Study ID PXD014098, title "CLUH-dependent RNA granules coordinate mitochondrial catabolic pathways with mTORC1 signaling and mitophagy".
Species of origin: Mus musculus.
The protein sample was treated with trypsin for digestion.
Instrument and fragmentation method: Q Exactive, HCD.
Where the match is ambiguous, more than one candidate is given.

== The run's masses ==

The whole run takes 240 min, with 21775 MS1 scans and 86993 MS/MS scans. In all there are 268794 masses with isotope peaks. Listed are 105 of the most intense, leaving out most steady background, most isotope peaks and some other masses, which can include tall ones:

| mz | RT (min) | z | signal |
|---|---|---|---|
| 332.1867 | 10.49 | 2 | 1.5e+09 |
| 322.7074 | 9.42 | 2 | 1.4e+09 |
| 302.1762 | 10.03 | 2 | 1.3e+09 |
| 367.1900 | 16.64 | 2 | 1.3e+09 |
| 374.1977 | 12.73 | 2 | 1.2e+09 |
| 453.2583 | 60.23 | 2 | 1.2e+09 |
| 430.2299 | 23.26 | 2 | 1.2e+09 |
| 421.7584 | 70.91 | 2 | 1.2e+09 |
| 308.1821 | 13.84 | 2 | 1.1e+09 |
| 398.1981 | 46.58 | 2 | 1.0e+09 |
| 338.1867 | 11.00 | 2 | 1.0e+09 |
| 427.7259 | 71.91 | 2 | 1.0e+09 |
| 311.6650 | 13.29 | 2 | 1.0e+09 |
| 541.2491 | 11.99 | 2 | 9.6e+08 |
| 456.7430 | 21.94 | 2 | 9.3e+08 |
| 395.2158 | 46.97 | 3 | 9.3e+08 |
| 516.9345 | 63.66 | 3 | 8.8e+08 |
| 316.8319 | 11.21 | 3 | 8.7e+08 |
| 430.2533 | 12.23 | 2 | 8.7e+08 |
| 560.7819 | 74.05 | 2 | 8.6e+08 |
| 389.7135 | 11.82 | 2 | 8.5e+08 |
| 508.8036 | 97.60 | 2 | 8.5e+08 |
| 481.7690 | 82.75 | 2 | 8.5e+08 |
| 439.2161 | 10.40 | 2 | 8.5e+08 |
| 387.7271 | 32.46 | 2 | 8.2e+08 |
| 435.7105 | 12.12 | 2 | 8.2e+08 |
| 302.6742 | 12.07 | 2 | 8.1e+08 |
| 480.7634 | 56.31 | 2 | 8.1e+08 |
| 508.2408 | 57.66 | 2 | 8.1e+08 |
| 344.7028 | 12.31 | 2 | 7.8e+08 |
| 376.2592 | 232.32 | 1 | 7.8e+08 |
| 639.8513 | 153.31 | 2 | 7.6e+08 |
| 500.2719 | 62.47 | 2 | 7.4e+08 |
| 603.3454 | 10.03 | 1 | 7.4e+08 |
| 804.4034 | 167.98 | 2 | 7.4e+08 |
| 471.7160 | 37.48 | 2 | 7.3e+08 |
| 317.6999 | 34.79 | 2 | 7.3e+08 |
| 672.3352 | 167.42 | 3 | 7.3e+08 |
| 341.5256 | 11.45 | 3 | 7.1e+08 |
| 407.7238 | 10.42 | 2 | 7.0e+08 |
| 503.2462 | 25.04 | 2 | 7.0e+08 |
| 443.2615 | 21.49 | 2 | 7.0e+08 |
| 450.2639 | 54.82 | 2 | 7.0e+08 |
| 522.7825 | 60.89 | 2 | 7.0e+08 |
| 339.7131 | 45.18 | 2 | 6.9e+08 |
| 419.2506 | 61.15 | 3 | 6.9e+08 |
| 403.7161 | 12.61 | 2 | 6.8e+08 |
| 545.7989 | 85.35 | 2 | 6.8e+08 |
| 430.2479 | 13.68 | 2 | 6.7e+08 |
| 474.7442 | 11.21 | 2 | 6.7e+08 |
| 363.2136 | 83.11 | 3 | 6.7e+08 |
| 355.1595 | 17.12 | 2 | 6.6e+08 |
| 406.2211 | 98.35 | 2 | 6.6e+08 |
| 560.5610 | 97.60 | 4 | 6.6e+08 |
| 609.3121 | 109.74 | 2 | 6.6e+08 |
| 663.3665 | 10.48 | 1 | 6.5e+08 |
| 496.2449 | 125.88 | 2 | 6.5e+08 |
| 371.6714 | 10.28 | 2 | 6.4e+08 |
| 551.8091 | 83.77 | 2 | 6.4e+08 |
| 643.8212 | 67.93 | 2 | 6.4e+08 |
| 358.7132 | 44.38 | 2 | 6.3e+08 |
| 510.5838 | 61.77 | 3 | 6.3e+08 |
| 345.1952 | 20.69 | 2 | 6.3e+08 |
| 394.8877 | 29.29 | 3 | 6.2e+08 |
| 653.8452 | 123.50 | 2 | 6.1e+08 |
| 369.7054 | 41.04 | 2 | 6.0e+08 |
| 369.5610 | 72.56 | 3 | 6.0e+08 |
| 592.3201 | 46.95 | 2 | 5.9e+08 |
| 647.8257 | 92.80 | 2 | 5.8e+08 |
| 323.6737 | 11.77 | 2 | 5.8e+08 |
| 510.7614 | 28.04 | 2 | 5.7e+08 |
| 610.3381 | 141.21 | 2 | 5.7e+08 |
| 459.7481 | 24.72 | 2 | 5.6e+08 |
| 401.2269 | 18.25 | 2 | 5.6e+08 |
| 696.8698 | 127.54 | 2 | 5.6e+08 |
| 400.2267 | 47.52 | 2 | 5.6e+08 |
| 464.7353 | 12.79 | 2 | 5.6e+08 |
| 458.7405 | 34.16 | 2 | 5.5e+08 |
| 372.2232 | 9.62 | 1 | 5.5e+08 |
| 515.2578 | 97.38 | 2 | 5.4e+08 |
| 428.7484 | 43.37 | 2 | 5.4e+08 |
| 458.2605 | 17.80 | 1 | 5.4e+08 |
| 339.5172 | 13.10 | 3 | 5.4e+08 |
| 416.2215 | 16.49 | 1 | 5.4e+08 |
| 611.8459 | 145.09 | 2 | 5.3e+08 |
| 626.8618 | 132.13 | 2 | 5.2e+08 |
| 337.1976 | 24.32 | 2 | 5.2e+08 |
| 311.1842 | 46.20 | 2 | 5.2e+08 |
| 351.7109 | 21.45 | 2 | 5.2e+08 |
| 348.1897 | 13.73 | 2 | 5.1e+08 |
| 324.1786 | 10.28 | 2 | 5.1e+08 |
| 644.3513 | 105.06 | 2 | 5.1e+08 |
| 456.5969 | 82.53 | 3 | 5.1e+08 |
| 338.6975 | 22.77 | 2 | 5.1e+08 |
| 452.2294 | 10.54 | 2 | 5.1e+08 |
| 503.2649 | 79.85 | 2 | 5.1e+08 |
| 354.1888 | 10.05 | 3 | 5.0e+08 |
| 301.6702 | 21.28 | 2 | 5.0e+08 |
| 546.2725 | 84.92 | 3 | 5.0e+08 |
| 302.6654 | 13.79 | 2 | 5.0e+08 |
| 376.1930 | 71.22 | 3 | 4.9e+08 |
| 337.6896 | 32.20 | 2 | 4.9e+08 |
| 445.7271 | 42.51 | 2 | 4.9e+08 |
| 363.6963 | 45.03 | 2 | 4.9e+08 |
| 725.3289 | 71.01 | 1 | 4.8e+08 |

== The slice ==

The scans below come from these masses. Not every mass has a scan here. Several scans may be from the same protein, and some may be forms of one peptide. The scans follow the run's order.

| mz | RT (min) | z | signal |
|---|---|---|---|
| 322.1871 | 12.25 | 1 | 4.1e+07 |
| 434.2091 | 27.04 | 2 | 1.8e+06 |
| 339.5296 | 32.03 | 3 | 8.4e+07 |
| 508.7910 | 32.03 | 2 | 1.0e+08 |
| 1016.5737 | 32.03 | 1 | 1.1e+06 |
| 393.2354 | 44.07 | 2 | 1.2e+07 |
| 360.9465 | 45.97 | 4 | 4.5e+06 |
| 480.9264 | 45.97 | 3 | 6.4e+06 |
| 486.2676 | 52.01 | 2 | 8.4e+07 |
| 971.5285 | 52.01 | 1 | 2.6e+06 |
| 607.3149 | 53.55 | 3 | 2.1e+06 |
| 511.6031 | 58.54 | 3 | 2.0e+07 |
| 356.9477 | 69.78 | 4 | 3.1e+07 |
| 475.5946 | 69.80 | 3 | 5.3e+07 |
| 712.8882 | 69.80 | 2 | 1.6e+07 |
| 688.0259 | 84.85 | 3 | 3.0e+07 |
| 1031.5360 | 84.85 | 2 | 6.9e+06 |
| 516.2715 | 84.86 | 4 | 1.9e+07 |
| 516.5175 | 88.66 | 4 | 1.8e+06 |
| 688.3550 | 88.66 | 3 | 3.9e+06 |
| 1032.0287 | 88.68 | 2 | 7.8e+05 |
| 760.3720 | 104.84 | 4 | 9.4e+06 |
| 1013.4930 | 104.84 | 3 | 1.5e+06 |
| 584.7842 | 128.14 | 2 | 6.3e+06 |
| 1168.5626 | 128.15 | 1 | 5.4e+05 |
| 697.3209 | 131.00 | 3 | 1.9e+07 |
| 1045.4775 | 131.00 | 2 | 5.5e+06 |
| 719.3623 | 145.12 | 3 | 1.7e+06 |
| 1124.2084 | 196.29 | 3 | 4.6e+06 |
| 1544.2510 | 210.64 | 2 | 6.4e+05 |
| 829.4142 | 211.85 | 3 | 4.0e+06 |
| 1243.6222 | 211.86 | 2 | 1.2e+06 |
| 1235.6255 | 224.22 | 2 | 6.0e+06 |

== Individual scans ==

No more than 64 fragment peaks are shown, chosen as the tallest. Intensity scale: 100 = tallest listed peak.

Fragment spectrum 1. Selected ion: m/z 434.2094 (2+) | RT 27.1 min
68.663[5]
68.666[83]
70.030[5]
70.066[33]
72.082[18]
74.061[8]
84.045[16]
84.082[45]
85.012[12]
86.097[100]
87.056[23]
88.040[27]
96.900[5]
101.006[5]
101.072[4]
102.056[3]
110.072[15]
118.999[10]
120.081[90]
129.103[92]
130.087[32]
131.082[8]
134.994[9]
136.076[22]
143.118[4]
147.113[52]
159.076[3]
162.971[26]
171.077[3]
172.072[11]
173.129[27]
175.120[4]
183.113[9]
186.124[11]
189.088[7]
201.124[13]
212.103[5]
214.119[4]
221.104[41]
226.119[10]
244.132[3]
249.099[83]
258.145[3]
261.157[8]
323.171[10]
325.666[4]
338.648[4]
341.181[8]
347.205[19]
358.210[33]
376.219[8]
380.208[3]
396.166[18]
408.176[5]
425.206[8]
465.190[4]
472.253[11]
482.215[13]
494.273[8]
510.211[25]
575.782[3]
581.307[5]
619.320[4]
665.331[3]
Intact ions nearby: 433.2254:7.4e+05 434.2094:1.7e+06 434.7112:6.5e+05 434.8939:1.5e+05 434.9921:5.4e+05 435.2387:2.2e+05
Identified fragments: 147.113 y1, 261.157 y2, 358.210 y3, 472.253 y4, 619.320 y5, 249.099 b2, 396.166 b3, 510.211 b4, 129.103 y1-H2O, 130.087 y1-NH3, 244.132 y2-NH3, 341.181 y3-NH3, 84.045 a1, 221.104 a2, 482.215 a4, 425.206 precursor-H2O^2+, 212.103 int NP, 70.066 imm P, 84.082 imm K-NH3, 87.056 imm N, 101.072 imm Q, 110.072 imm H, 120.081 imm F
Candidate sequences: {"[Gln->pyro-Glu]-QHFNPNK": 0.99}
Source protein: Cytochrome P450 20A1 (Cyp20a1, Q8BKE6)

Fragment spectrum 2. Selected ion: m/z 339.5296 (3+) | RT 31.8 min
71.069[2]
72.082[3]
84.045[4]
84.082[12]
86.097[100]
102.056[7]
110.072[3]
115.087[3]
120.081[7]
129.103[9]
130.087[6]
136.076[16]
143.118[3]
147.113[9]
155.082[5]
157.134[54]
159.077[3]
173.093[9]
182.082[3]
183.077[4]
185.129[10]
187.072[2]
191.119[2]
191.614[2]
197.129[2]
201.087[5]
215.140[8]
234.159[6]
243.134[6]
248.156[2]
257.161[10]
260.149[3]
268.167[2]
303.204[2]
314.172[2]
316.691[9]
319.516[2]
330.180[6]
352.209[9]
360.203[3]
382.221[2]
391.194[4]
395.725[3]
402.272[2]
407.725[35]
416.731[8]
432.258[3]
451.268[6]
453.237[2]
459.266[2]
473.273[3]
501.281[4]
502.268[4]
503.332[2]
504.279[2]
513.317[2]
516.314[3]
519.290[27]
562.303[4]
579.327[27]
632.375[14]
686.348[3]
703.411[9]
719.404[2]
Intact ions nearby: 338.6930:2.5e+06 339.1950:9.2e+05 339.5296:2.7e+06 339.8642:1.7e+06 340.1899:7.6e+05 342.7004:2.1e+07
Identified fragments: 147.113 y1, 432.258 y3, 519.290 y4, 260.149 y4^2+, 632.375 y5, 316.691 y5^2+, 703.411 y6, 352.209 y6^2+, 416.731 y7^2+, 473.273 y8^2+, 185.129 b2, 314.172 b3, 129.103 y1-H2O, 130.087 y1-NH3, 501.281 y4-H2O, 502.268 y4-NH3, 407.725 y7-H2O^2+, 157.134 a2, 173.093 int EA-CO, 183.077 int EA-H2O, 201.087 int EA, 215.140 int LE-CO, 243.134 int LE, 84.045 imm E-H2O, 84.082 imm K-NH3, 86.097 imm L/I, 102.056 imm E
Candidate sequences: {"ALEAISREK": 0.99}
Source protein: Medium-chain acyl-CoA ligase ACSF2, mitochondrial (Acsf2, Q8VCW8)

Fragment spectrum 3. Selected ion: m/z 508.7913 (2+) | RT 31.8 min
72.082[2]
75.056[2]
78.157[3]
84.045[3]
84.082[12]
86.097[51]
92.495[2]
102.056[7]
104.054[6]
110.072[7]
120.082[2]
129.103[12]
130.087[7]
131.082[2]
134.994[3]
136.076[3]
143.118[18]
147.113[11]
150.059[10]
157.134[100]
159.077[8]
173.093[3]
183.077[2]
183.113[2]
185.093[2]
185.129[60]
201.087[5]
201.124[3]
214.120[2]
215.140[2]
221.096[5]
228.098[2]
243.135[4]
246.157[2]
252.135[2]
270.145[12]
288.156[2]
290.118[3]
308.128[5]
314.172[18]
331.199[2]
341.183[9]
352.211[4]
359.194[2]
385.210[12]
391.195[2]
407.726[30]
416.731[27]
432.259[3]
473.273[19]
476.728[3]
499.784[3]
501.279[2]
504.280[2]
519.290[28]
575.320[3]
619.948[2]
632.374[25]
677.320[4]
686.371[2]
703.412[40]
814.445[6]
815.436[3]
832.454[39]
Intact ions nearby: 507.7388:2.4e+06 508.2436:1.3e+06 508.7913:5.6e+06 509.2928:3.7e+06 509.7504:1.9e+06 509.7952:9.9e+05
Same neutral mass as scan 2, in a different charge state and at about the same time. Recurring here: scan 2's y1, y3, y4, y5, y6, y6^2+, y7^2+ and y8^2+.
Identified fragments: 147.113 y1, 432.259 y3, 519.290 y4, 632.374 y5, 703.412 y6, 352.211 y6^2+, 832.454 y7, 416.731 y7^2+, 473.273 y8^2+, 185.129 b2, 314.172 b3, 385.210 b4, 129.103 y1-H2O, 130.087 y1-NH3, 501.279 y4-H2O, 814.445 y7-H2O, 815.436 y7-NH3, 407.726 y7-H2O^2+, 157.134 a2, 499.784 precursor-H2O^2+, 173.093 int EA-CO, 183.077 int EA-H2O, 183.113 int IS-H2O, 201.087 int EA, 201.124 int IS, 215.140 int LE-CO, 243.135 int LE, 84.045 imm E-H2O, 84.082 imm K-NH3, 86.097 imm L/I, 102.056 imm E
Candidate sequences: {"ALEAISREK": 0.99}
Source protein: Medium-chain acyl-CoA ligase ACSF2, mitochondrial (Acsf2, Q8VCW8)

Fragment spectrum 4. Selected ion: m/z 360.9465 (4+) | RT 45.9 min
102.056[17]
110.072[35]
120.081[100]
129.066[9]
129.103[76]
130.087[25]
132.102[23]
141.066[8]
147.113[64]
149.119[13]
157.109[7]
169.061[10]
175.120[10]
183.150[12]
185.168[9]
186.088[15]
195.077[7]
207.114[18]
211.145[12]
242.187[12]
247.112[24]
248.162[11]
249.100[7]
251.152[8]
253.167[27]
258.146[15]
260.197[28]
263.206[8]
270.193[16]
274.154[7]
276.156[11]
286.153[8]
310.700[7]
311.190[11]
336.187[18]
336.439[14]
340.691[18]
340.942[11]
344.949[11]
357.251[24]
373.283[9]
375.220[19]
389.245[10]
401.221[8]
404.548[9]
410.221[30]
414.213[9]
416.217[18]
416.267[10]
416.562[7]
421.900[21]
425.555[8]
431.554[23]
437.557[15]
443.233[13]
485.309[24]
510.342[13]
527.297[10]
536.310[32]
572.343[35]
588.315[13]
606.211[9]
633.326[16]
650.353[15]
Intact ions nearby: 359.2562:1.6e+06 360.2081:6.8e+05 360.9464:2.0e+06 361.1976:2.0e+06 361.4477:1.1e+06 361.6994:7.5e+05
Identified fragments: 132.102 y1, 260.197 y2, 373.283 y3, 510.342 y4, 443.233 y10^3+, 270.193 b2, 527.297 b4, 242.187 y2-H2O, 311.190 y5-NH3^2+, 375.220 y6-H2O^2+, 253.167 b2-NH3, 344.949 precursor-CH4SO^4+, 102.056 imm E, 110.072 imm H
Candidate sequences: {"LREQM[Oxidation]EQHLKL": 0.99}
Source protein: Medium-chain acyl-CoA ligase ACSF2, mitochondrial (Acsf2, Q8VCW8)

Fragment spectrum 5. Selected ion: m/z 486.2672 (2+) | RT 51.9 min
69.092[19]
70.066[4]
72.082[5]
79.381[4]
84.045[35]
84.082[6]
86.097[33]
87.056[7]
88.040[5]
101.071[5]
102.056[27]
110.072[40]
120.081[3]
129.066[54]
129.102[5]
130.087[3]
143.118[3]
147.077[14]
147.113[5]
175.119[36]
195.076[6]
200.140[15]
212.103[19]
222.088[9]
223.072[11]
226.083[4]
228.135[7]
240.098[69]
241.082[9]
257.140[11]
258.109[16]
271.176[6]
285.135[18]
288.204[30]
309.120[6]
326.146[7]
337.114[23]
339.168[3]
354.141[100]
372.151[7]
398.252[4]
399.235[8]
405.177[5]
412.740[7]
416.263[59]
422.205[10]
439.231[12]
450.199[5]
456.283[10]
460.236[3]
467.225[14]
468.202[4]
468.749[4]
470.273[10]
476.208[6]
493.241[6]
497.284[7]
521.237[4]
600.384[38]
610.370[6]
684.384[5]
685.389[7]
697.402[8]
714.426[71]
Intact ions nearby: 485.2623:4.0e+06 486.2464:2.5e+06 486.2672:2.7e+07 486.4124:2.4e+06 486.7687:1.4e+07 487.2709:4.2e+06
Identified fragments: 175.119 y1, 288.204 y2, 416.263 y3, 600.384 y5, 714.426 y6, 258.109 b2, 372.151 b3, 271.176 y2-NH3, 398.252 y3-H2O, 399.235 y3-NH3, 470.273 y4-NH3, 697.402 y6-NH3, 240.098 b2-H2O, 241.082 b2-NH3, 354.141 b3-H2O, 467.225 b4-H2O, 102.056 a1, 200.140 int NL-CO, 228.135 int NL, 84.045 imm E-H2O, 86.097 imm L/I, 87.056 imm N, 101.071 imm Q
Candidate sequences: {"EQNLAQLR": 0.95}
Source protein: Medium-chain acyl-CoA ligase ACSF2, mitochondrial (Acsf2, Q8VCW8)

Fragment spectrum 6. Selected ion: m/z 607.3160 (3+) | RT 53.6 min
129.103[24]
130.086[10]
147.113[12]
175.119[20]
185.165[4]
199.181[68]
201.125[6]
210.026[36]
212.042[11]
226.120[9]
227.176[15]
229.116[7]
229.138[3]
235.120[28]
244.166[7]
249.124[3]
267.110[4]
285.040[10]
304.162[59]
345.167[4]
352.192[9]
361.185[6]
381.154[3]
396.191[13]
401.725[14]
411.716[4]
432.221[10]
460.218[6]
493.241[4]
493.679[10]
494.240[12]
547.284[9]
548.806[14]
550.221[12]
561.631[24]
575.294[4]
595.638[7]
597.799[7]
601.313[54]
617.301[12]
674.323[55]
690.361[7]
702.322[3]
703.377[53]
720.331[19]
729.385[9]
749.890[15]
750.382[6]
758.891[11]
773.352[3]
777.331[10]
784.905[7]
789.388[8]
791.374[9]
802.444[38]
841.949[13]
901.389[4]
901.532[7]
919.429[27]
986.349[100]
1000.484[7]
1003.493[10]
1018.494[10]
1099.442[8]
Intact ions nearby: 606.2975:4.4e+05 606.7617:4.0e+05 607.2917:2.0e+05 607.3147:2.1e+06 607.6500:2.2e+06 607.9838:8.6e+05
Identified fragments: 175.119 y1, 304.162 y2, 547.284 y4, 703.377 y6, 352.192 y6^2+, 802.444 y7, 401.725 y7^2+, 729.385 y13^2+, 841.949 y15^2+, 561.631 y15^3+, 235.120 b2, 720.331 b6, 791.374 b7, 396.191 b7^2+, 919.429 b8, 460.218 b8^2+, 1018.494 b9, 758.891 b14^2+, 784.905 y14-NH3^2+, 345.167 b3-H2O, 702.322 b6-H2O, 773.352 b7-H2O, 1000.484 b9-H2O, 749.890 b14-H2O^2+, 750.382 b14-NH3^2+, 601.313 precursor-H2O^3+, 226.120 int PQ
Candidate sequences: {"HPQVQ[Deamidated]EAQVVGVKDER": 0.95}
Source protein: Medium-chain acyl-CoA ligase ACSF2, mitochondrial (Acsf2, Q8VCW8)

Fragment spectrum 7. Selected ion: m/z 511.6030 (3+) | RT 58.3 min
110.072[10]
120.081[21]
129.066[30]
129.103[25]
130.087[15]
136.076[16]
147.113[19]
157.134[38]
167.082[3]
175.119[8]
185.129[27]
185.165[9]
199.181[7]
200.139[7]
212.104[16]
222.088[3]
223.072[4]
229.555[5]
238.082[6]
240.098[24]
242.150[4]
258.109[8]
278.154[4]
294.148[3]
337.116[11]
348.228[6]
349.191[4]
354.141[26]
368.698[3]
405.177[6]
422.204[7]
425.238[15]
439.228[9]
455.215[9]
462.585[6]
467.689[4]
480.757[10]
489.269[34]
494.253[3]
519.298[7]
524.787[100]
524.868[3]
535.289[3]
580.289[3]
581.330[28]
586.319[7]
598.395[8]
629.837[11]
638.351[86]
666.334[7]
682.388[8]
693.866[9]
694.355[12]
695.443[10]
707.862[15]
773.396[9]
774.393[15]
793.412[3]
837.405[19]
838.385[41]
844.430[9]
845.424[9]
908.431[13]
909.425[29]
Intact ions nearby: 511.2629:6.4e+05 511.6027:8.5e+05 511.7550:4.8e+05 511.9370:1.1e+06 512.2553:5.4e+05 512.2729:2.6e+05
Identified fragments: 175.119 y1, 580.289 y4, 368.698 y5^2+, 425.238 y6^2+, 489.269 y7^2+, 524.787 y8^2+, 581.330 y9^2+, 638.351 y10^2+, 258.109 b2, 480.757 y7-NH3^2+, 629.837 y10-NH3^2+, 693.866 y11-NH3^2+, 240.098 b2-H2O, 354.141 b3-H2O, 157.134 int LA-CO, 185.129 int LA, 242.150 int QL, 136.076 imm Y
Candidate sequences: {"EQNLAQLRYNQR": 0.99}
Source protein: Medium-chain acyl-CoA ligase ACSF2, mitochondrial (Acsf2, Q8VCW8)

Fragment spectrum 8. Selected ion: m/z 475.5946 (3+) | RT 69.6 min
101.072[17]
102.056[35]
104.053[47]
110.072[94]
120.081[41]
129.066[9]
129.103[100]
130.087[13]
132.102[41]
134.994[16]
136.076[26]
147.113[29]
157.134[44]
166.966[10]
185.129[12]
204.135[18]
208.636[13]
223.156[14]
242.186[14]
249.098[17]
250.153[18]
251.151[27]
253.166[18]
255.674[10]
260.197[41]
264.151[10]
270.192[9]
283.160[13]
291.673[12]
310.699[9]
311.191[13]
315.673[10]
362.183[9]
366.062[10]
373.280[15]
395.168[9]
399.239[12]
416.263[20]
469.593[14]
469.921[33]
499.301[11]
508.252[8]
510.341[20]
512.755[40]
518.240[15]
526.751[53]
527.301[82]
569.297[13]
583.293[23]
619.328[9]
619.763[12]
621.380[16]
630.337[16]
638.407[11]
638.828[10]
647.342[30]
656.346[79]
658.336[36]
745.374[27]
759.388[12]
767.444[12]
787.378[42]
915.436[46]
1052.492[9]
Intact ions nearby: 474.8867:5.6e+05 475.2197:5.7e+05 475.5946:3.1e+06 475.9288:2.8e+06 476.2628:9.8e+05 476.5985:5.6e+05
Against scan 4, this peptide measures about 15.99 Da lighter. Recurring here: scan 4's b2, y1, y2, y3 and y4.
Identified fragments: 132.102 y1, 260.197 y2, 373.280 y3, 510.341 y4, 255.674 y4^2+, 767.444 y6, 656.346 y10^2+, 270.192 b2, 399.239 b3, 264.151 b4^2+, 658.336 b5, 787.378 b6, 915.436 b7, 1052.492 b8, 526.751 b8^2+, 583.293 b9^2+, 647.342 b10^2+, 242.186 y2-H2O, 311.191 y5-NH3^2+, 569.297 y9-H2O^2+, 253.166 b2-NH3, 518.240 b8-NH3^2+, 638.828 b10-NH3^2+, 630.337 a5, 759.388 a6, 469.593 precursor-H2O^3+, 469.921 precursor-NH3^3+, 223.156 int HL-CO, 251.151 int HL, 395.168 int EQH, 508.252 int EQHL, 101.072 imm Q, 102.056 imm E, 104.053 imm M, 110.072 imm H
Candidate sequences: {"LREQMEQHLKL": 0.99}
Source protein: Medium-chain acyl-CoA ligase ACSF2, mitochondrial (Acsf2, Q8VCW8)

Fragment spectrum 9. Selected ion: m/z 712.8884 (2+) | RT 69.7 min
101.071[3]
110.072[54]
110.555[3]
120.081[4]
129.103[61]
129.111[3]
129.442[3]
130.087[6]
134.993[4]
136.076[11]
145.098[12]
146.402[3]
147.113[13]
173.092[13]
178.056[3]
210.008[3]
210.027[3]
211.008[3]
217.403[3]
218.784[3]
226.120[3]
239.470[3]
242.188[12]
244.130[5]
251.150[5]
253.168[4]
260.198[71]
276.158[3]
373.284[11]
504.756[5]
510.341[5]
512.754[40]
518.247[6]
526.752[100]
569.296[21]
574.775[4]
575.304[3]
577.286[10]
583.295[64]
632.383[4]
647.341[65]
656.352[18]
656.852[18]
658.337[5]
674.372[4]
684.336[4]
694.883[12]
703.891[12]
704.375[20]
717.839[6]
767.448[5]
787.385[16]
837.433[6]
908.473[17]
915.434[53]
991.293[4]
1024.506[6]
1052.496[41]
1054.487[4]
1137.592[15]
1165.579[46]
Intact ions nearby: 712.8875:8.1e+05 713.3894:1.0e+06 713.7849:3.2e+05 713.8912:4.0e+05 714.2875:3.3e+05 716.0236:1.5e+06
The same neutral mass as scan 8, in a different charge state and at about the same time. Shared peaks include that scan's b8^2+, b9^2+, b10^2+, y2, y3, y4, y6 and y10^2+.
Identified fragments: 260.198 y2, 373.284 y3, 510.341 y4, 767.448 y6, 656.352 y10^2+, 658.337 b5, 787.385 b6, 915.434 b7, 1052.496 b8, 526.752 b8^2+, 1165.579 b9, 583.295 b9^2+, 647.341 b10^2+, 242.188 y2-H2O, 569.296 y9-H2O^2+, 253.168 b2-NH3, 518.247 b8-NH3^2+, 574.775 b9-NH3^2+, 1024.506 a8, 1137.592 a9, 703.891 precursor-H2O^2+, 704.375 precursor-NH3^2+, 251.150 int HL, 101.071 imm Q, 110.072 imm H, 656.852 y10^2+ M+1
Candidate sequences: {"LREQMEQHLKL": 0.99}
Source protein: Medium-chain acyl-CoA ligase ACSF2, mitochondrial (Acsf2, Q8VCW8)

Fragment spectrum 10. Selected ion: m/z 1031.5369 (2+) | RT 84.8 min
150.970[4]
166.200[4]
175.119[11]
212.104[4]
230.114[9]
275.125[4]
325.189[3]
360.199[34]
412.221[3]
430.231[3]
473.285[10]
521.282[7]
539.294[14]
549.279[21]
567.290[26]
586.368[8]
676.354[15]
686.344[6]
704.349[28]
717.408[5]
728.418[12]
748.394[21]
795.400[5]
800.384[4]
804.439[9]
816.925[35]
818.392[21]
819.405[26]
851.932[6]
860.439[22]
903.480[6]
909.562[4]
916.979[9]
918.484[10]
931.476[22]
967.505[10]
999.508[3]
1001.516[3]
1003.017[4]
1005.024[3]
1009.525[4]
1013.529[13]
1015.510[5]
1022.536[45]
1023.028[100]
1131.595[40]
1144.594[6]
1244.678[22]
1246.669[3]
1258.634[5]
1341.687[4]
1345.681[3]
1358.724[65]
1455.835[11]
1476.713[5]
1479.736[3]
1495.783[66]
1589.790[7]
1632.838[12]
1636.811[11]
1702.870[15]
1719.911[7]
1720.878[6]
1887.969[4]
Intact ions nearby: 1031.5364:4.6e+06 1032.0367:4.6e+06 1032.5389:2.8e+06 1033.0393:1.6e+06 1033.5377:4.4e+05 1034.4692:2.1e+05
Identified fragments: 175.119 y1, 360.199 y3, 473.285 y4, 586.368 y5, 717.408 y6, 804.439 y7, 918.484 y8, 1131.595 y10, 1244.678 y11, 1358.724 y12, 1495.783 y13, 748.394 y13^2+, 1632.838 y14, 816.925 y14^2+, 860.439 y15^2+, 916.979 y16^2+, 967.505 y17^2+, 1003.017 y18^2+, 230.114 b3, 430.231 b5, 567.290 b6, 704.349 b7, 818.392 b8, 931.476 b9, 1144.594 b11, 1258.634 b12, 1476.713 b14, 1589.790 b15, 795.400 b15^2+, 1702.870 b16, 851.932 b16^2+, 1887.969 b18, 1015.510 y9-NH3, 1341.687 y12-NH3, 212.104 b3-H2O, 325.189 b4-H2O, 412.221 b5-H2O, 549.279 b6-H2O, 686.344 b7-H2O, 800.384 b8-H2O, 539.294 a6, 676.354 a7, 903.480 a9, 1022.536 precursor-H2O^2+, 1023.028 precursor-NH3^2+, 275.125 int HH
Candidate sequences: {"GATLSHHNIVNNSMLIGQR": 0.99}
Source protein: Medium-chain acyl-CoA ligase ACSF2, mitochondrial (Acsf2, Q8VCW8)

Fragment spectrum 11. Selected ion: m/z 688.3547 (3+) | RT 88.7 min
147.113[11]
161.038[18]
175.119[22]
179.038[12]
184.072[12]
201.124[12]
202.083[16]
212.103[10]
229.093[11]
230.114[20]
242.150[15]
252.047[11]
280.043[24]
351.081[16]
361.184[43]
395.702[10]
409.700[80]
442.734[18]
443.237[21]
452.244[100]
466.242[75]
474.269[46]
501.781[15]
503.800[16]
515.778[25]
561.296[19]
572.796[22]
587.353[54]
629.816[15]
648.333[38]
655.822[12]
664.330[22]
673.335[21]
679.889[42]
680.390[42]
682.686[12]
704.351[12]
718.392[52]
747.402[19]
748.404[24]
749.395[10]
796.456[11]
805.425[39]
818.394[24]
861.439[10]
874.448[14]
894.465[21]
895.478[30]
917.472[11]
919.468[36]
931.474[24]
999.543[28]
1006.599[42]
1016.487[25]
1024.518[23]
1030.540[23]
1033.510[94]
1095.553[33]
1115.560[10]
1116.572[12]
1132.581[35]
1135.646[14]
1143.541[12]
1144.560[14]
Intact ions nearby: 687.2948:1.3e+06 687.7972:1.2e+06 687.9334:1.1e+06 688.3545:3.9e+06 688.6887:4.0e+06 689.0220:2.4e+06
Compared with scan 10, the neutral mass is about 0.98 Da heavier. Recurring here: that scan's b3, b7, b8, b9 and y1. Moved by the same mass: scan 10's y3 to 361.184, y4 to 474.269, y5 to 587.353, y6 to 718.392, y7 to 805.425.
Identified fragments: 175.119 y1, 361.184 y3, 474.269 y4, 587.353 y5, 718.392 y6, 805.425 y7, 919.468 y8, 1033.510 y9, 1132.581 y10, 917.472 y16^2+, 230.114 b3, 704.351 b7, 818.394 b8, 409.700 b8^2+, 931.474 b9, 466.242 b9^2+, 1030.540 b10, 515.778 b10^2+, 572.796 b11^2+, 629.816 b12^2+, 673.335 b13^2+, 1016.487 y9-NH3, 1115.560 y10-NH3, 212.103 b3-H2O, 664.330 b13-H2O^2+, 682.686 precursor-NH3^3+, 184.072 int NS-H2O, 201.124 int LS, 202.083 int NS, 229.093 int NN, 1116.572 y10-NH3 M+1
Candidate sequences: {"GATLSHHNIVNNSMLIGQ[Deamidated]R": 0.95}
Source protein: Medium-chain acyl-CoA ligase ACSF2, mitochondrial (Acsf2, Q8VCW8)

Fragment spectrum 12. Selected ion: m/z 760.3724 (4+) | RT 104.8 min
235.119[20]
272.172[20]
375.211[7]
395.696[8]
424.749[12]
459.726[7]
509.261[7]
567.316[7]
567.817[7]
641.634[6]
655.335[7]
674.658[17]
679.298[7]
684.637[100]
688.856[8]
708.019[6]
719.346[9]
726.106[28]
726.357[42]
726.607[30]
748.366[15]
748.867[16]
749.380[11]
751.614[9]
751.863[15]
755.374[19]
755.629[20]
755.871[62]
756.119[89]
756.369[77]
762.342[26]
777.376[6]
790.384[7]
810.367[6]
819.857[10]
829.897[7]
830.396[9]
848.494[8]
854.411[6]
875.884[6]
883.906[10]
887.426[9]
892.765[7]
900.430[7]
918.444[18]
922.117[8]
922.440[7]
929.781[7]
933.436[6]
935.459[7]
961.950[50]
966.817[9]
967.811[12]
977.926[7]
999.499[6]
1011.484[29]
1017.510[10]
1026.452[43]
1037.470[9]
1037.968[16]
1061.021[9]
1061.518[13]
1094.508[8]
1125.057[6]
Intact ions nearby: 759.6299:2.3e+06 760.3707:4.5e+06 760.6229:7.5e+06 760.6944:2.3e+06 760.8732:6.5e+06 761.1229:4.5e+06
Identified fragments: 679.298 y5, 762.342 y12^2+, 819.857 y13^2+, 883.906 y14^2+, 933.436 y15^2+, 961.950 y16^2+, 641.634 y16^3+, 1011.484 y17^2+, 674.658 y17^3+, 1061.021 y18^2+, 1125.057 y19^2+, 892.765 y23^3+, 935.459 y24^3+, 967.811 y25^3+, 726.106 y25^4+, 235.119 b2, 719.346 b6, 790.384 b7, 395.696 b7^2+, 918.444 b8, 459.726 b8^2+, 1017.510 b9, 509.261 b9^2+, 900.430 b8-H2O, 999.499 b9-H2O, 755.871 precursor-H2O^4+, 756.119 precursor-NH3^4+, 726.357 y25^4+ M+1, 726.607 y25^4+ M+2, 756.369 precursor-NH3^4+ M+1, 1061.518 y18^2+ M+1
Candidate sequences: {"HPQVQEAQVVGVKDERMGEEIC[Carbamidomethyl]AC[Carbamidomethyl]IR": 0.99}
Source protein: Medium-chain acyl-CoA ligase ACSF2, mitochondrial (Acsf2, Q8VCW8)

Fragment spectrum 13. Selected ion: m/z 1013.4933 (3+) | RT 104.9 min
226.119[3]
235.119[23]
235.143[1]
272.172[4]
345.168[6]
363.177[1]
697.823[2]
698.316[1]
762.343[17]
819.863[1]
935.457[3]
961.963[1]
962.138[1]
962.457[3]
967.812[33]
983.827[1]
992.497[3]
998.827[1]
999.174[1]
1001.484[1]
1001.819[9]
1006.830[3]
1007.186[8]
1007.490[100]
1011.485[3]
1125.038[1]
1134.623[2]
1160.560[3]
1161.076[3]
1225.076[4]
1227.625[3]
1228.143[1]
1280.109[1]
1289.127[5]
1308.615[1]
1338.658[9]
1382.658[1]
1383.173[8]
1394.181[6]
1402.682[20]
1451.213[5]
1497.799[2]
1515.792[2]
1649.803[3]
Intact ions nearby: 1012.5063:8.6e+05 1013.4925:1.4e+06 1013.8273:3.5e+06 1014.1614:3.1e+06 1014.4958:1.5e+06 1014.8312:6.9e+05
The same neutral mass as scan 12, at another charge and at about the same time. Shared peaks include scan 12's b2, y12^2+, y13^2+, y16^2+, y17^2+, y19^2+, y24^3+ and y25^3+.
Identified fragments: 697.823 y11^2+, 762.343 y12^2+, 819.863 y13^2+, 961.963 y16^2+, 1011.485 y17^2+, 1125.038 y19^2+, 1160.560 y20^2+, 1225.076 y21^2+, 1289.127 y22^2+, 1338.658 y23^2+, 1402.682 y24^2+, 935.457 y24^3+, 1451.213 y25^2+, 967.812 y25^3+, 235.119 b2, 363.177 b3, 1515.792 b14, 1280.109 y22-H2O^2+, 1394.181 y24-NH3^2+, 345.168 b3-H2O, 1497.799 b14-H2O, 1007.490 precursor-H2O^3+, 226.119 int PQ, 962.457 y16^2+ M+1
Candidate sequences: {"HPQVQEAQVVGVKDERMGEEIC[Carbamidomethyl]AC[Carbamidomethyl]IR": 0.90}
Source protein: Medium-chain acyl-CoA ligase ACSF2, mitochondrial (Acsf2, Q8VCW8)

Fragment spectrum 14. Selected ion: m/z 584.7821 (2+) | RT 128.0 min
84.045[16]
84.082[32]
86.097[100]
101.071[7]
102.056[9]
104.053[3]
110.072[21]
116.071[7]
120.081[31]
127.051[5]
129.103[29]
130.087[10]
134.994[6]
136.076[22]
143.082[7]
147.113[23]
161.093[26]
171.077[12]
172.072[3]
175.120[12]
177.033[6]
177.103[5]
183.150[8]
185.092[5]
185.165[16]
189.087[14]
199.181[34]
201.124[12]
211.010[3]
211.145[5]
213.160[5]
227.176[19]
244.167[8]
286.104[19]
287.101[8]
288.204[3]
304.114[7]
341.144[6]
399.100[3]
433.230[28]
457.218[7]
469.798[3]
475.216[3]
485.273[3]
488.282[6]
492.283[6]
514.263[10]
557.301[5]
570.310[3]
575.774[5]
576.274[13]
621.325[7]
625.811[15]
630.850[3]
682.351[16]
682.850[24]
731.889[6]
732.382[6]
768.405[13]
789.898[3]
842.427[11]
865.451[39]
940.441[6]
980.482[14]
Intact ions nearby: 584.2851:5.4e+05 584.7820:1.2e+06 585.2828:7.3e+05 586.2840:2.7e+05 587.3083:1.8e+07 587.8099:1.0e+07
Identified fragments: 147.113 y1, 492.283 y4, 621.325 y5, 768.405 y6, 865.451 y7, 433.230 y7^2+, 980.482 y8, 189.087 b2, 304.114 b3, 129.103 y1-H2O, 130.087 y1-NH3, 171.077 b2-H2O, 286.104 b3-H2O, 161.093 a2, 575.774 precursor-H2O^2+, 576.274 precursor-NH3^2+, 84.045 imm E-H2O, 84.082 imm K-NH3, 86.097 imm L/I, 102.056 imm E, 104.053 imm M, 120.081 imm F
Candidate sequences: {"TSDPFETMLK": 0.99}
Source protein: Cytochrome P450 20A1 (Cyp20a1, Q8BKE6)

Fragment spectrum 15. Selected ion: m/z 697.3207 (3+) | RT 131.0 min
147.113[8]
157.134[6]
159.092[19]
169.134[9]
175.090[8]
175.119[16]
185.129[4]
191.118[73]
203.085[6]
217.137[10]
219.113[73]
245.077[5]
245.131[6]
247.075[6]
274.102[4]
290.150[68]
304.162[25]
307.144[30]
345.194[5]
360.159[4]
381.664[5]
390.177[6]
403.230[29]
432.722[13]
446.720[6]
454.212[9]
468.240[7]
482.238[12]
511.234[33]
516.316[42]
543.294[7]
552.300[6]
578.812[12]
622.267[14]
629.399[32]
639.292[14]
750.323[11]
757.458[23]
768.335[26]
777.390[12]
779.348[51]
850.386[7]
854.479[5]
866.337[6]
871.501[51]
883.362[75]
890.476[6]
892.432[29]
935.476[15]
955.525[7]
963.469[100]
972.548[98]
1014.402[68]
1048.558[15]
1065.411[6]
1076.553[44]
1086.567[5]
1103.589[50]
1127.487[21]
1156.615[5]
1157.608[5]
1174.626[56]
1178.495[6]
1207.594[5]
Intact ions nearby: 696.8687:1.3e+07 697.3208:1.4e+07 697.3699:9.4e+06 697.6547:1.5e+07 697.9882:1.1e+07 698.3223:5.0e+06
Identified fragments: 147.113 y1, 307.144 y2, 454.212 y3, 511.234 y4, 639.292 y5, 768.335 y6, 883.362 y7, 1014.402 y8, 1127.487 y9, 779.348 b6, 390.177 b6^2+, 892.432 b7, 446.720 b7^2+, 963.469 b8, 482.238 b8^2+, 1076.553 b9, 1207.594 b10, 622.267 y5-NH3, 750.323 y6-H2O, 866.337 y7-NH3, 381.664 b6-NH3^2+, 935.476 a8, 1048.558 a9, 157.134 int IA-CO, 185.129 int IA, 217.137 int LM-CO, 245.077 int DE, 245.131 int LM, 247.075 int MD, 274.102 int TGD, 360.159 int LMD, 159.092 imm W
Candidate sequences: {"WYRTGDIALMDEQGFC[Carbamidomethyl]K": 0.99}
Source protein: Medium-chain acyl-CoA ligase ACSF2, mitochondrial (Acsf2, Q8VCW8)
Likely also present: AFAMTNQILVER, charge 2, m/z 696.87; its peaks: 175.119 y1, 219.113 b2, 290.150 b3, 304.162 y2, 403.230 y3, 516.316 y4, 629.399 y5, 757.458 y6, 871.501 y7, 972.548 y8, 1103.589 y9, 1174.626 y10

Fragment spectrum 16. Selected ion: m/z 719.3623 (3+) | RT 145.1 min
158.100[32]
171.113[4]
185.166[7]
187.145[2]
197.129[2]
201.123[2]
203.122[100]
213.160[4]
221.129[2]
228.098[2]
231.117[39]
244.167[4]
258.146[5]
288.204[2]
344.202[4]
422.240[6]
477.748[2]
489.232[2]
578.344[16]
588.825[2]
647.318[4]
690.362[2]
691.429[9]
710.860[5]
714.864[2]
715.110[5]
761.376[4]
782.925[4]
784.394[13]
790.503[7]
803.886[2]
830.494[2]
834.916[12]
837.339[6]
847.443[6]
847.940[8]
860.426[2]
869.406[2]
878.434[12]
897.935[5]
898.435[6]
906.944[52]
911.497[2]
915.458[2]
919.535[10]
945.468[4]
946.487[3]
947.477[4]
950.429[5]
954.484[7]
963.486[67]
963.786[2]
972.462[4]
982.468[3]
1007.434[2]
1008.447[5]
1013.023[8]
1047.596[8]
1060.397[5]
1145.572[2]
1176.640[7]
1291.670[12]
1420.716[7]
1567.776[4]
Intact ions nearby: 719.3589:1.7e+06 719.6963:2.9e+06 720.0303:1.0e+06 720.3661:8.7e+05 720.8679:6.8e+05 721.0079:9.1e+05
Identified fragments: 422.240 y3, 578.344 y4, 691.429 y5, 790.503 y6, 919.535 y7, 1047.596 y8, 1176.640 y9, 588.825 y9^2+, 1291.670 y10, 1420.716 y11, 710.860 y11^2+, 1567.776 y12, 784.394 y12^2+, 834.916 y13^2+, 878.434 y14^2+, 906.944 y15^2+, 963.486 y16^2+, 1013.023 y17^2+, 231.117 b2, 344.202 b3, 258.146 y2-NH3, 897.935 y15-H2O^2+, 898.435 y15-NH3^2+, 954.484 y16-H2O^2+, 203.122 a2, 171.113 int LG, 185.166 int VL-CO, 213.160 int VL
Candidate sequences: {"MVLGSTFEDEQEVIRFQK": 0.99}
Source protein: Cytochrome P450 20A1 (Cyp20a1, Q8BKE6)

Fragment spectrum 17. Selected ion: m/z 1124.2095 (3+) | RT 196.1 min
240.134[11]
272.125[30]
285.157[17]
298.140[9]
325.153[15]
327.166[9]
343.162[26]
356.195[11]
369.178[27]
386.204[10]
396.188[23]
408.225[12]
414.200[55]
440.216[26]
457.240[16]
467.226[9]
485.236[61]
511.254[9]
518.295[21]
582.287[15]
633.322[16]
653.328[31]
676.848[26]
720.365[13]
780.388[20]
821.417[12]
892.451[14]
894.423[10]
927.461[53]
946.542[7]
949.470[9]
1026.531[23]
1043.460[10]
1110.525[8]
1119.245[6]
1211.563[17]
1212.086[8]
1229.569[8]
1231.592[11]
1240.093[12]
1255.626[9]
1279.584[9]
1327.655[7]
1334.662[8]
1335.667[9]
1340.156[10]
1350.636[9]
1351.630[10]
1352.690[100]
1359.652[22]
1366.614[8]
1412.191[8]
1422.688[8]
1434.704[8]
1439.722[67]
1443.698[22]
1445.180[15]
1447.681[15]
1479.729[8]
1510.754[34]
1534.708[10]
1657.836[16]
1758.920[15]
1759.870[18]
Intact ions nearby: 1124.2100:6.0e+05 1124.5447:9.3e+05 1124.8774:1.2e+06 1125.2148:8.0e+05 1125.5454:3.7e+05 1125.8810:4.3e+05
Identified fragments: nothing assigned
Candidate sequences: unknown

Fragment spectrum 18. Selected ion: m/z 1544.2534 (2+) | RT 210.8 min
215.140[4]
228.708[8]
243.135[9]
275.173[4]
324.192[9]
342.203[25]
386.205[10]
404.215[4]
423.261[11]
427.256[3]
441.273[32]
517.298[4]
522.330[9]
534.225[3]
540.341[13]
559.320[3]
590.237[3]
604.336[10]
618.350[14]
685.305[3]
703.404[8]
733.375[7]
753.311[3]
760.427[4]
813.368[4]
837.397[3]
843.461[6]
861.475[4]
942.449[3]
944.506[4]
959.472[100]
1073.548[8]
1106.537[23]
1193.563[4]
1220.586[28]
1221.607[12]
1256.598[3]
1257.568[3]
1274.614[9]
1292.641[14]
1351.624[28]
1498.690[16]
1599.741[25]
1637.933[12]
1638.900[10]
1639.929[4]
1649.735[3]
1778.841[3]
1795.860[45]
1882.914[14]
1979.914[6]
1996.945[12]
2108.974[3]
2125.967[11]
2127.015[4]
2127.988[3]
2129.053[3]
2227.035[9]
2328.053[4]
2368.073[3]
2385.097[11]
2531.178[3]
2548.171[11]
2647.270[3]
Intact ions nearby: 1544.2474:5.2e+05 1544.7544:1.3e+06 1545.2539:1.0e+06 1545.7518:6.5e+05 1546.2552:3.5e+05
Identified fragments: 275.173 y2, 404.215 y3, 517.298 y4, 618.350 y5, 733.375 y6, 959.472 y8, 1106.537 y9, 1220.586 y10, 1351.624 y11, 1498.690 y12, 1599.741 y13, 1795.860 y15, 1882.914 y16, 1996.945 y17, 2125.967 y18, 2227.035 y19, 2385.097 y21, 2548.171 y22, 243.135 b2, 342.203 b3, 441.273 b4, 540.341 b5, 703.404 b6, 760.427 b7, 861.475 b8, 1292.641 b12, 2129.053 b19, 386.205 y3-H2O, 942.449 y8-NH3, 1778.841 y15-NH3, 1979.914 y17-NH3, 2108.974 y18-NH3, 2368.073 y21-NH3, 324.192 b3-H2O, 423.261 b4-H2O, 522.330 b5-H2O, 843.461 b8-H2O, 944.506 b9-H2O, 1073.548 b10-H2O, 215.140 a2, 685.305 int PEDTLE
Candidate sequences: {"ELVVVYGTTENSPVTFMNFPEDTLEQK": 0.99}
Source protein: Medium-chain acyl-CoA ligase ACSF2, mitochondrial (Acsf2, Q8VCW8)

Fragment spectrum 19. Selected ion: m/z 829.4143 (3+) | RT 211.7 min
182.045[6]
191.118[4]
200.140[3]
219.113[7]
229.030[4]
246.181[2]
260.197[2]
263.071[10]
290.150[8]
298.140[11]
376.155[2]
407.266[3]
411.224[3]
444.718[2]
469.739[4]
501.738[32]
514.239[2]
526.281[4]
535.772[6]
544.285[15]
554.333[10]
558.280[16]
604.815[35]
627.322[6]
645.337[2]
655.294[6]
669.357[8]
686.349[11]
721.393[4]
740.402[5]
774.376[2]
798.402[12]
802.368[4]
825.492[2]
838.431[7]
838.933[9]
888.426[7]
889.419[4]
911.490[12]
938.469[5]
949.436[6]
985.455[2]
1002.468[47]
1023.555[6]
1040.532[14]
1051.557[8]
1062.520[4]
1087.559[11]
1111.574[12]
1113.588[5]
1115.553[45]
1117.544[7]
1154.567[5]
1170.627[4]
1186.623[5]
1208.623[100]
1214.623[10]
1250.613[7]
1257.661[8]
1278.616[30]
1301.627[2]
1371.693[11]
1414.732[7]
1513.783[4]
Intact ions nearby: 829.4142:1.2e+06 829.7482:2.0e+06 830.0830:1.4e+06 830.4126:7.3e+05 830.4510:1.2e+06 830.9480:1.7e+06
Identified fragments: 260.197 y2, 407.266 y3, 554.333 y4, 669.357 y5, 798.402 y6, 911.490 y7, 1040.532 y8, 1111.574 y9, 1208.623 y10, 604.815 y10^2+, 1371.693 y11, 686.349 y11^2+, 263.071 b2, 376.155 b3, 645.337 b5, 888.426 b8, 444.718 b8^2+, 1002.468 b9, 501.738 b9^2+, 1115.553 b10, 558.280 b10^2+, 1278.616 b11, 938.469 b9-CH4SO, 1051.557 b10-CH4SO, 1214.623 b11-CH4SO, 1087.559 a10, 298.140 int PAE, 411.224 int PAEL, 655.294 int PAELED
Candidate sequences: {"DM[Oxidation]IIRGGENIYPAELEDFFLK": 0.99}
Source protein: Medium-chain acyl-CoA ligase ACSF2, mitochondrial (Acsf2, Q8VCW8)

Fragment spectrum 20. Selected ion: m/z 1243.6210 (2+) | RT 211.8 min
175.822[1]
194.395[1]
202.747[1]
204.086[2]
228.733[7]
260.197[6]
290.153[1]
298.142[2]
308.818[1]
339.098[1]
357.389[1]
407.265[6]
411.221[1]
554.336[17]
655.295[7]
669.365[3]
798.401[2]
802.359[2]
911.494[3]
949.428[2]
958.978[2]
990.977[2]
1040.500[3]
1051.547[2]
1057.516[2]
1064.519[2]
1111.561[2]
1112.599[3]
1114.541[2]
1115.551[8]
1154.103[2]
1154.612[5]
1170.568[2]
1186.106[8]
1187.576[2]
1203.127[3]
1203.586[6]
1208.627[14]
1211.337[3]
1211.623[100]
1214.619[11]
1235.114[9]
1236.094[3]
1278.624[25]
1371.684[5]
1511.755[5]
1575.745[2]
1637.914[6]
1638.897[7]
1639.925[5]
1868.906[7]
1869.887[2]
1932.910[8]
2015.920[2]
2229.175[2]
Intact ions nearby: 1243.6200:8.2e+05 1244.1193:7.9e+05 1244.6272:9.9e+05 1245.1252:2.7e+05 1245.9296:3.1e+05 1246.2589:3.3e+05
The same neutral mass as scan 19, in a different charge state and at about the same time. Recurring here: that scan's y3, y4, y5, y6, y7, y9, y10 and y11.
Identified fragments: 260.197 y2, 407.265 y3, 554.336 y4, 669.365 y5, 798.401 y6, 911.494 y7, 1111.561 y9, 1208.627 y10, 1371.684 y11, 1112.599 y19^2+, 1186.106 y20^2+, 1115.551 b10, 1278.624 b11, 1575.745 b14, 1932.910 b17, 1040.500 b18^2+, 1170.568 b20^2+, 990.977 y17-NH3^2+, 1154.103 y20-CH4SO^2+, 1214.619 b11-CH4SO, 1511.755 b14-CH4SO, 1868.906 b17-CH4SO, 1211.623 precursor-CH4SO^2+, 1235.114 precursor-NH3^2+, 298.142 int PAE, 655.295 int PAELED, 1154.612 y20-CH4SO^2+ M+1
Candidate sequences: {"DM[Oxidation]IIRGGENIYPAELEDFFLK": 0.99}
Source protein: Medium-chain acyl-CoA ligase ACSF2, mitochondrial (Acsf2, Q8VCW8)

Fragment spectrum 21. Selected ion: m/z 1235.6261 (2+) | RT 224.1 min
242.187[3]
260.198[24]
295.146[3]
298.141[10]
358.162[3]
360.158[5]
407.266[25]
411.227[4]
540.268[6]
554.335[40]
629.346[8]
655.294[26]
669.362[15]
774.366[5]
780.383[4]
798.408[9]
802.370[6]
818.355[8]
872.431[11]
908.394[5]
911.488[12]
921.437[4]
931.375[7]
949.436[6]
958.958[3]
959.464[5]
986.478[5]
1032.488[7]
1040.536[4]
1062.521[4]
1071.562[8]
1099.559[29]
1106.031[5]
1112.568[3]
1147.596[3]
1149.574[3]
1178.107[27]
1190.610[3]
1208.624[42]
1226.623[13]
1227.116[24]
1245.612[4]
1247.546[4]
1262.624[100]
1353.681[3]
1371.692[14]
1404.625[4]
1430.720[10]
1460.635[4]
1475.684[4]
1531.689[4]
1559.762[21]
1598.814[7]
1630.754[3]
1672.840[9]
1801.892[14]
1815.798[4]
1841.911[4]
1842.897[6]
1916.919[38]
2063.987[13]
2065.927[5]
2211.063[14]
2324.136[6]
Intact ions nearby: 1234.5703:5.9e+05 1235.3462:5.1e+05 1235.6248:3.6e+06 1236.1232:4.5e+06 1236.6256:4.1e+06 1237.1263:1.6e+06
Compared with scan 19, the neutral mass is about 15.98 Da lighter. The peaks in common include that scan's y3, y4, y5, y6, y7, y8, y10 and y11. Shifted by that mass: scan 19's b5 to 629.346, b8 to 872.431, b9 to 986.478, b10 to 1099.559, b11 to 1262.624.
Identified fragments: 260.198 y2, 407.266 y3, 554.335 y4, 669.362 y5, 798.408 y6, 911.488 y7, 1040.536 y8, 1208.624 y10, 1371.692 y11, 1598.814 y13, 1841.911 y16, 1178.107 y20^2+, 360.158 b3, 629.346 b5, 872.431 b8, 986.478 b9, 1099.559 b10, 1262.624 b11, 1430.720 b13, 1559.762 b14, 780.383 b14^2+, 1672.840 b15, 1801.892 b16, 1916.919 b17, 958.958 b17^2+, 2063.987 b18, 1032.488 b18^2+, 2211.063 b19, 1106.031 b19^2+, 2324.136 b20, 242.187 y2-H2O, 1190.610 y10-H2O, 1353.681 y11-H2O, 1245.612 b11-NH3, 1071.562 a10, 1226.623 precursor-H2O^2+, 1227.116 precursor-NH3^2+, 295.146 int FF, 298.141 int PAE, 358.162 int LED, 411.227 int PAEL, 540.268 int PAELE, 655.294 int PAELED, 959.464 b17^2+ M+1
Candidate sequences: {"DMIIRGGENIYPAELEDFFLK": 0.99}
Source protein: Medium-chain acyl-CoA ligase ACSF2, mitochondrial (Acsf2, Q8VCW8)

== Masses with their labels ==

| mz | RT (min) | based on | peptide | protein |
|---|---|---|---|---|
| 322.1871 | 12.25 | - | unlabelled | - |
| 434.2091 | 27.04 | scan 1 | [Gln->pyro-Glu]-QHFNPNK | Cyp20a1 |
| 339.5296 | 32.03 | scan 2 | ALEAISREK | Acsf2 |
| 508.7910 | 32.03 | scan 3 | ALEAISREK | Acsf2 |
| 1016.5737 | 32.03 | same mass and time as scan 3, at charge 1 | ALEAISREK | Acsf2 |
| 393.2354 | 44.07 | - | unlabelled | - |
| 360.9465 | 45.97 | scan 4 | LREQM[Oxidation]EQHLKL | Acsf2 |
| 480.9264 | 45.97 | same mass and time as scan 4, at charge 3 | LREQM[Oxidation]EQHLKL | Acsf2 |
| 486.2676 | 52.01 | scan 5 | EQNLAQLR | Acsf2 |
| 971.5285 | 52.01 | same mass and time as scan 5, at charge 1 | EQNLAQLR | Acsf2 |
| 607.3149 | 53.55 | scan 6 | HPQVQ[Deamidated]EAQVVGVKDER | Acsf2 |
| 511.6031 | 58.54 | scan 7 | EQNLAQLRYNQR | Acsf2 |
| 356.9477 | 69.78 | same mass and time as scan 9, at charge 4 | LREQMEQHLKL | Acsf2 |
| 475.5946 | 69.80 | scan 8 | LREQMEQHLKL | Acsf2 |
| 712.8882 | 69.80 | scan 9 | LREQMEQHLKL | Acsf2 |
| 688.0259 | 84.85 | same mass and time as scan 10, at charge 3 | GATLSHHNIVNNSMLIGQR | Acsf2 |
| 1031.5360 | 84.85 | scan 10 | GATLSHHNIVNNSMLIGQR | Acsf2 |
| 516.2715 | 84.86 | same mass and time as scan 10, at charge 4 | GATLSHHNIVNNSMLIGQR | Acsf2 |
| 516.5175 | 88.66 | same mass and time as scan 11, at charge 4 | GATLSHHNIVNNSMLIGQ[Deamidated]R | Acsf2 |
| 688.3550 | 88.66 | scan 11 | GATLSHHNIVNNSMLIGQ[Deamidated]R | Acsf2 |
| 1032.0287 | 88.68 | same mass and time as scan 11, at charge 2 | GATLSHHNIVNNSMLIGQ[Deamidated]R | Acsf2 |
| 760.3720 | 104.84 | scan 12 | HPQVQEAQVVGVKDERMGEEIC[Carbamidomethyl]AC[Carbamidomethyl]IR | Acsf2 |
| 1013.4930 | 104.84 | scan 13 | HPQVQEAQVVGVKDERMGEEIC[Carbamidomethyl]AC[Carbamidomethyl]IR | Acsf2 |
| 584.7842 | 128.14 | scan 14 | TSDPFETMLK | Cyp20a1 |
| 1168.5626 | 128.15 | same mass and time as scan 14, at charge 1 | TSDPFETMLK | Cyp20a1 |
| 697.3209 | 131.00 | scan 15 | WYRTGDIALMDEQGFC[Carbamidomethyl]K | Acsf2 |
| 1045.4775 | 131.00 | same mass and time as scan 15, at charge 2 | WYRTGDIALMDEQGFC[Carbamidomethyl]K | Acsf2 |
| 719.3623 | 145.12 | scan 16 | MVLGSTFEDEQEVIRFQK | Cyp20a1 |
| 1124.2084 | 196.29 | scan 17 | unlabelled | - |
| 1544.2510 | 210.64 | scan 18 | ELVVVYGTTENSPVTFMNFPEDTLEQK | Acsf2 |
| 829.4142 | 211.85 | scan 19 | DM[Oxidation]IIRGGENIYPAELEDFFLK | Acsf2 |
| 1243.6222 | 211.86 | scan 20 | DM[Oxidation]IIRGGENIYPAELEDFFLK | Acsf2 |
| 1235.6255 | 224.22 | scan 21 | DMIIRGGENIYPAELEDFFLK | Acsf2 |

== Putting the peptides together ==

- Scans 1, 14 and 16: 3 peptides of Cytochrome P450 20A1 (Cyp20a1, Q8BKE6). These scans cover residues 89-105 and 179-196 of its 462 residues.
- Scans 2, 3, 4, 5, 6, 7, 8, 9, 10, 11, 12, 13, 15, 18, 19, 20 and 21: 10 peptides of Medium-chain acyl-CoA ligase ACSF2, mitochondrial (Acsf2, Q8VCW8). These scans cover residues 239-250, 272-290, 341-349, 403-429, 488-504, 511-557 and 605-615 of its 615 residues.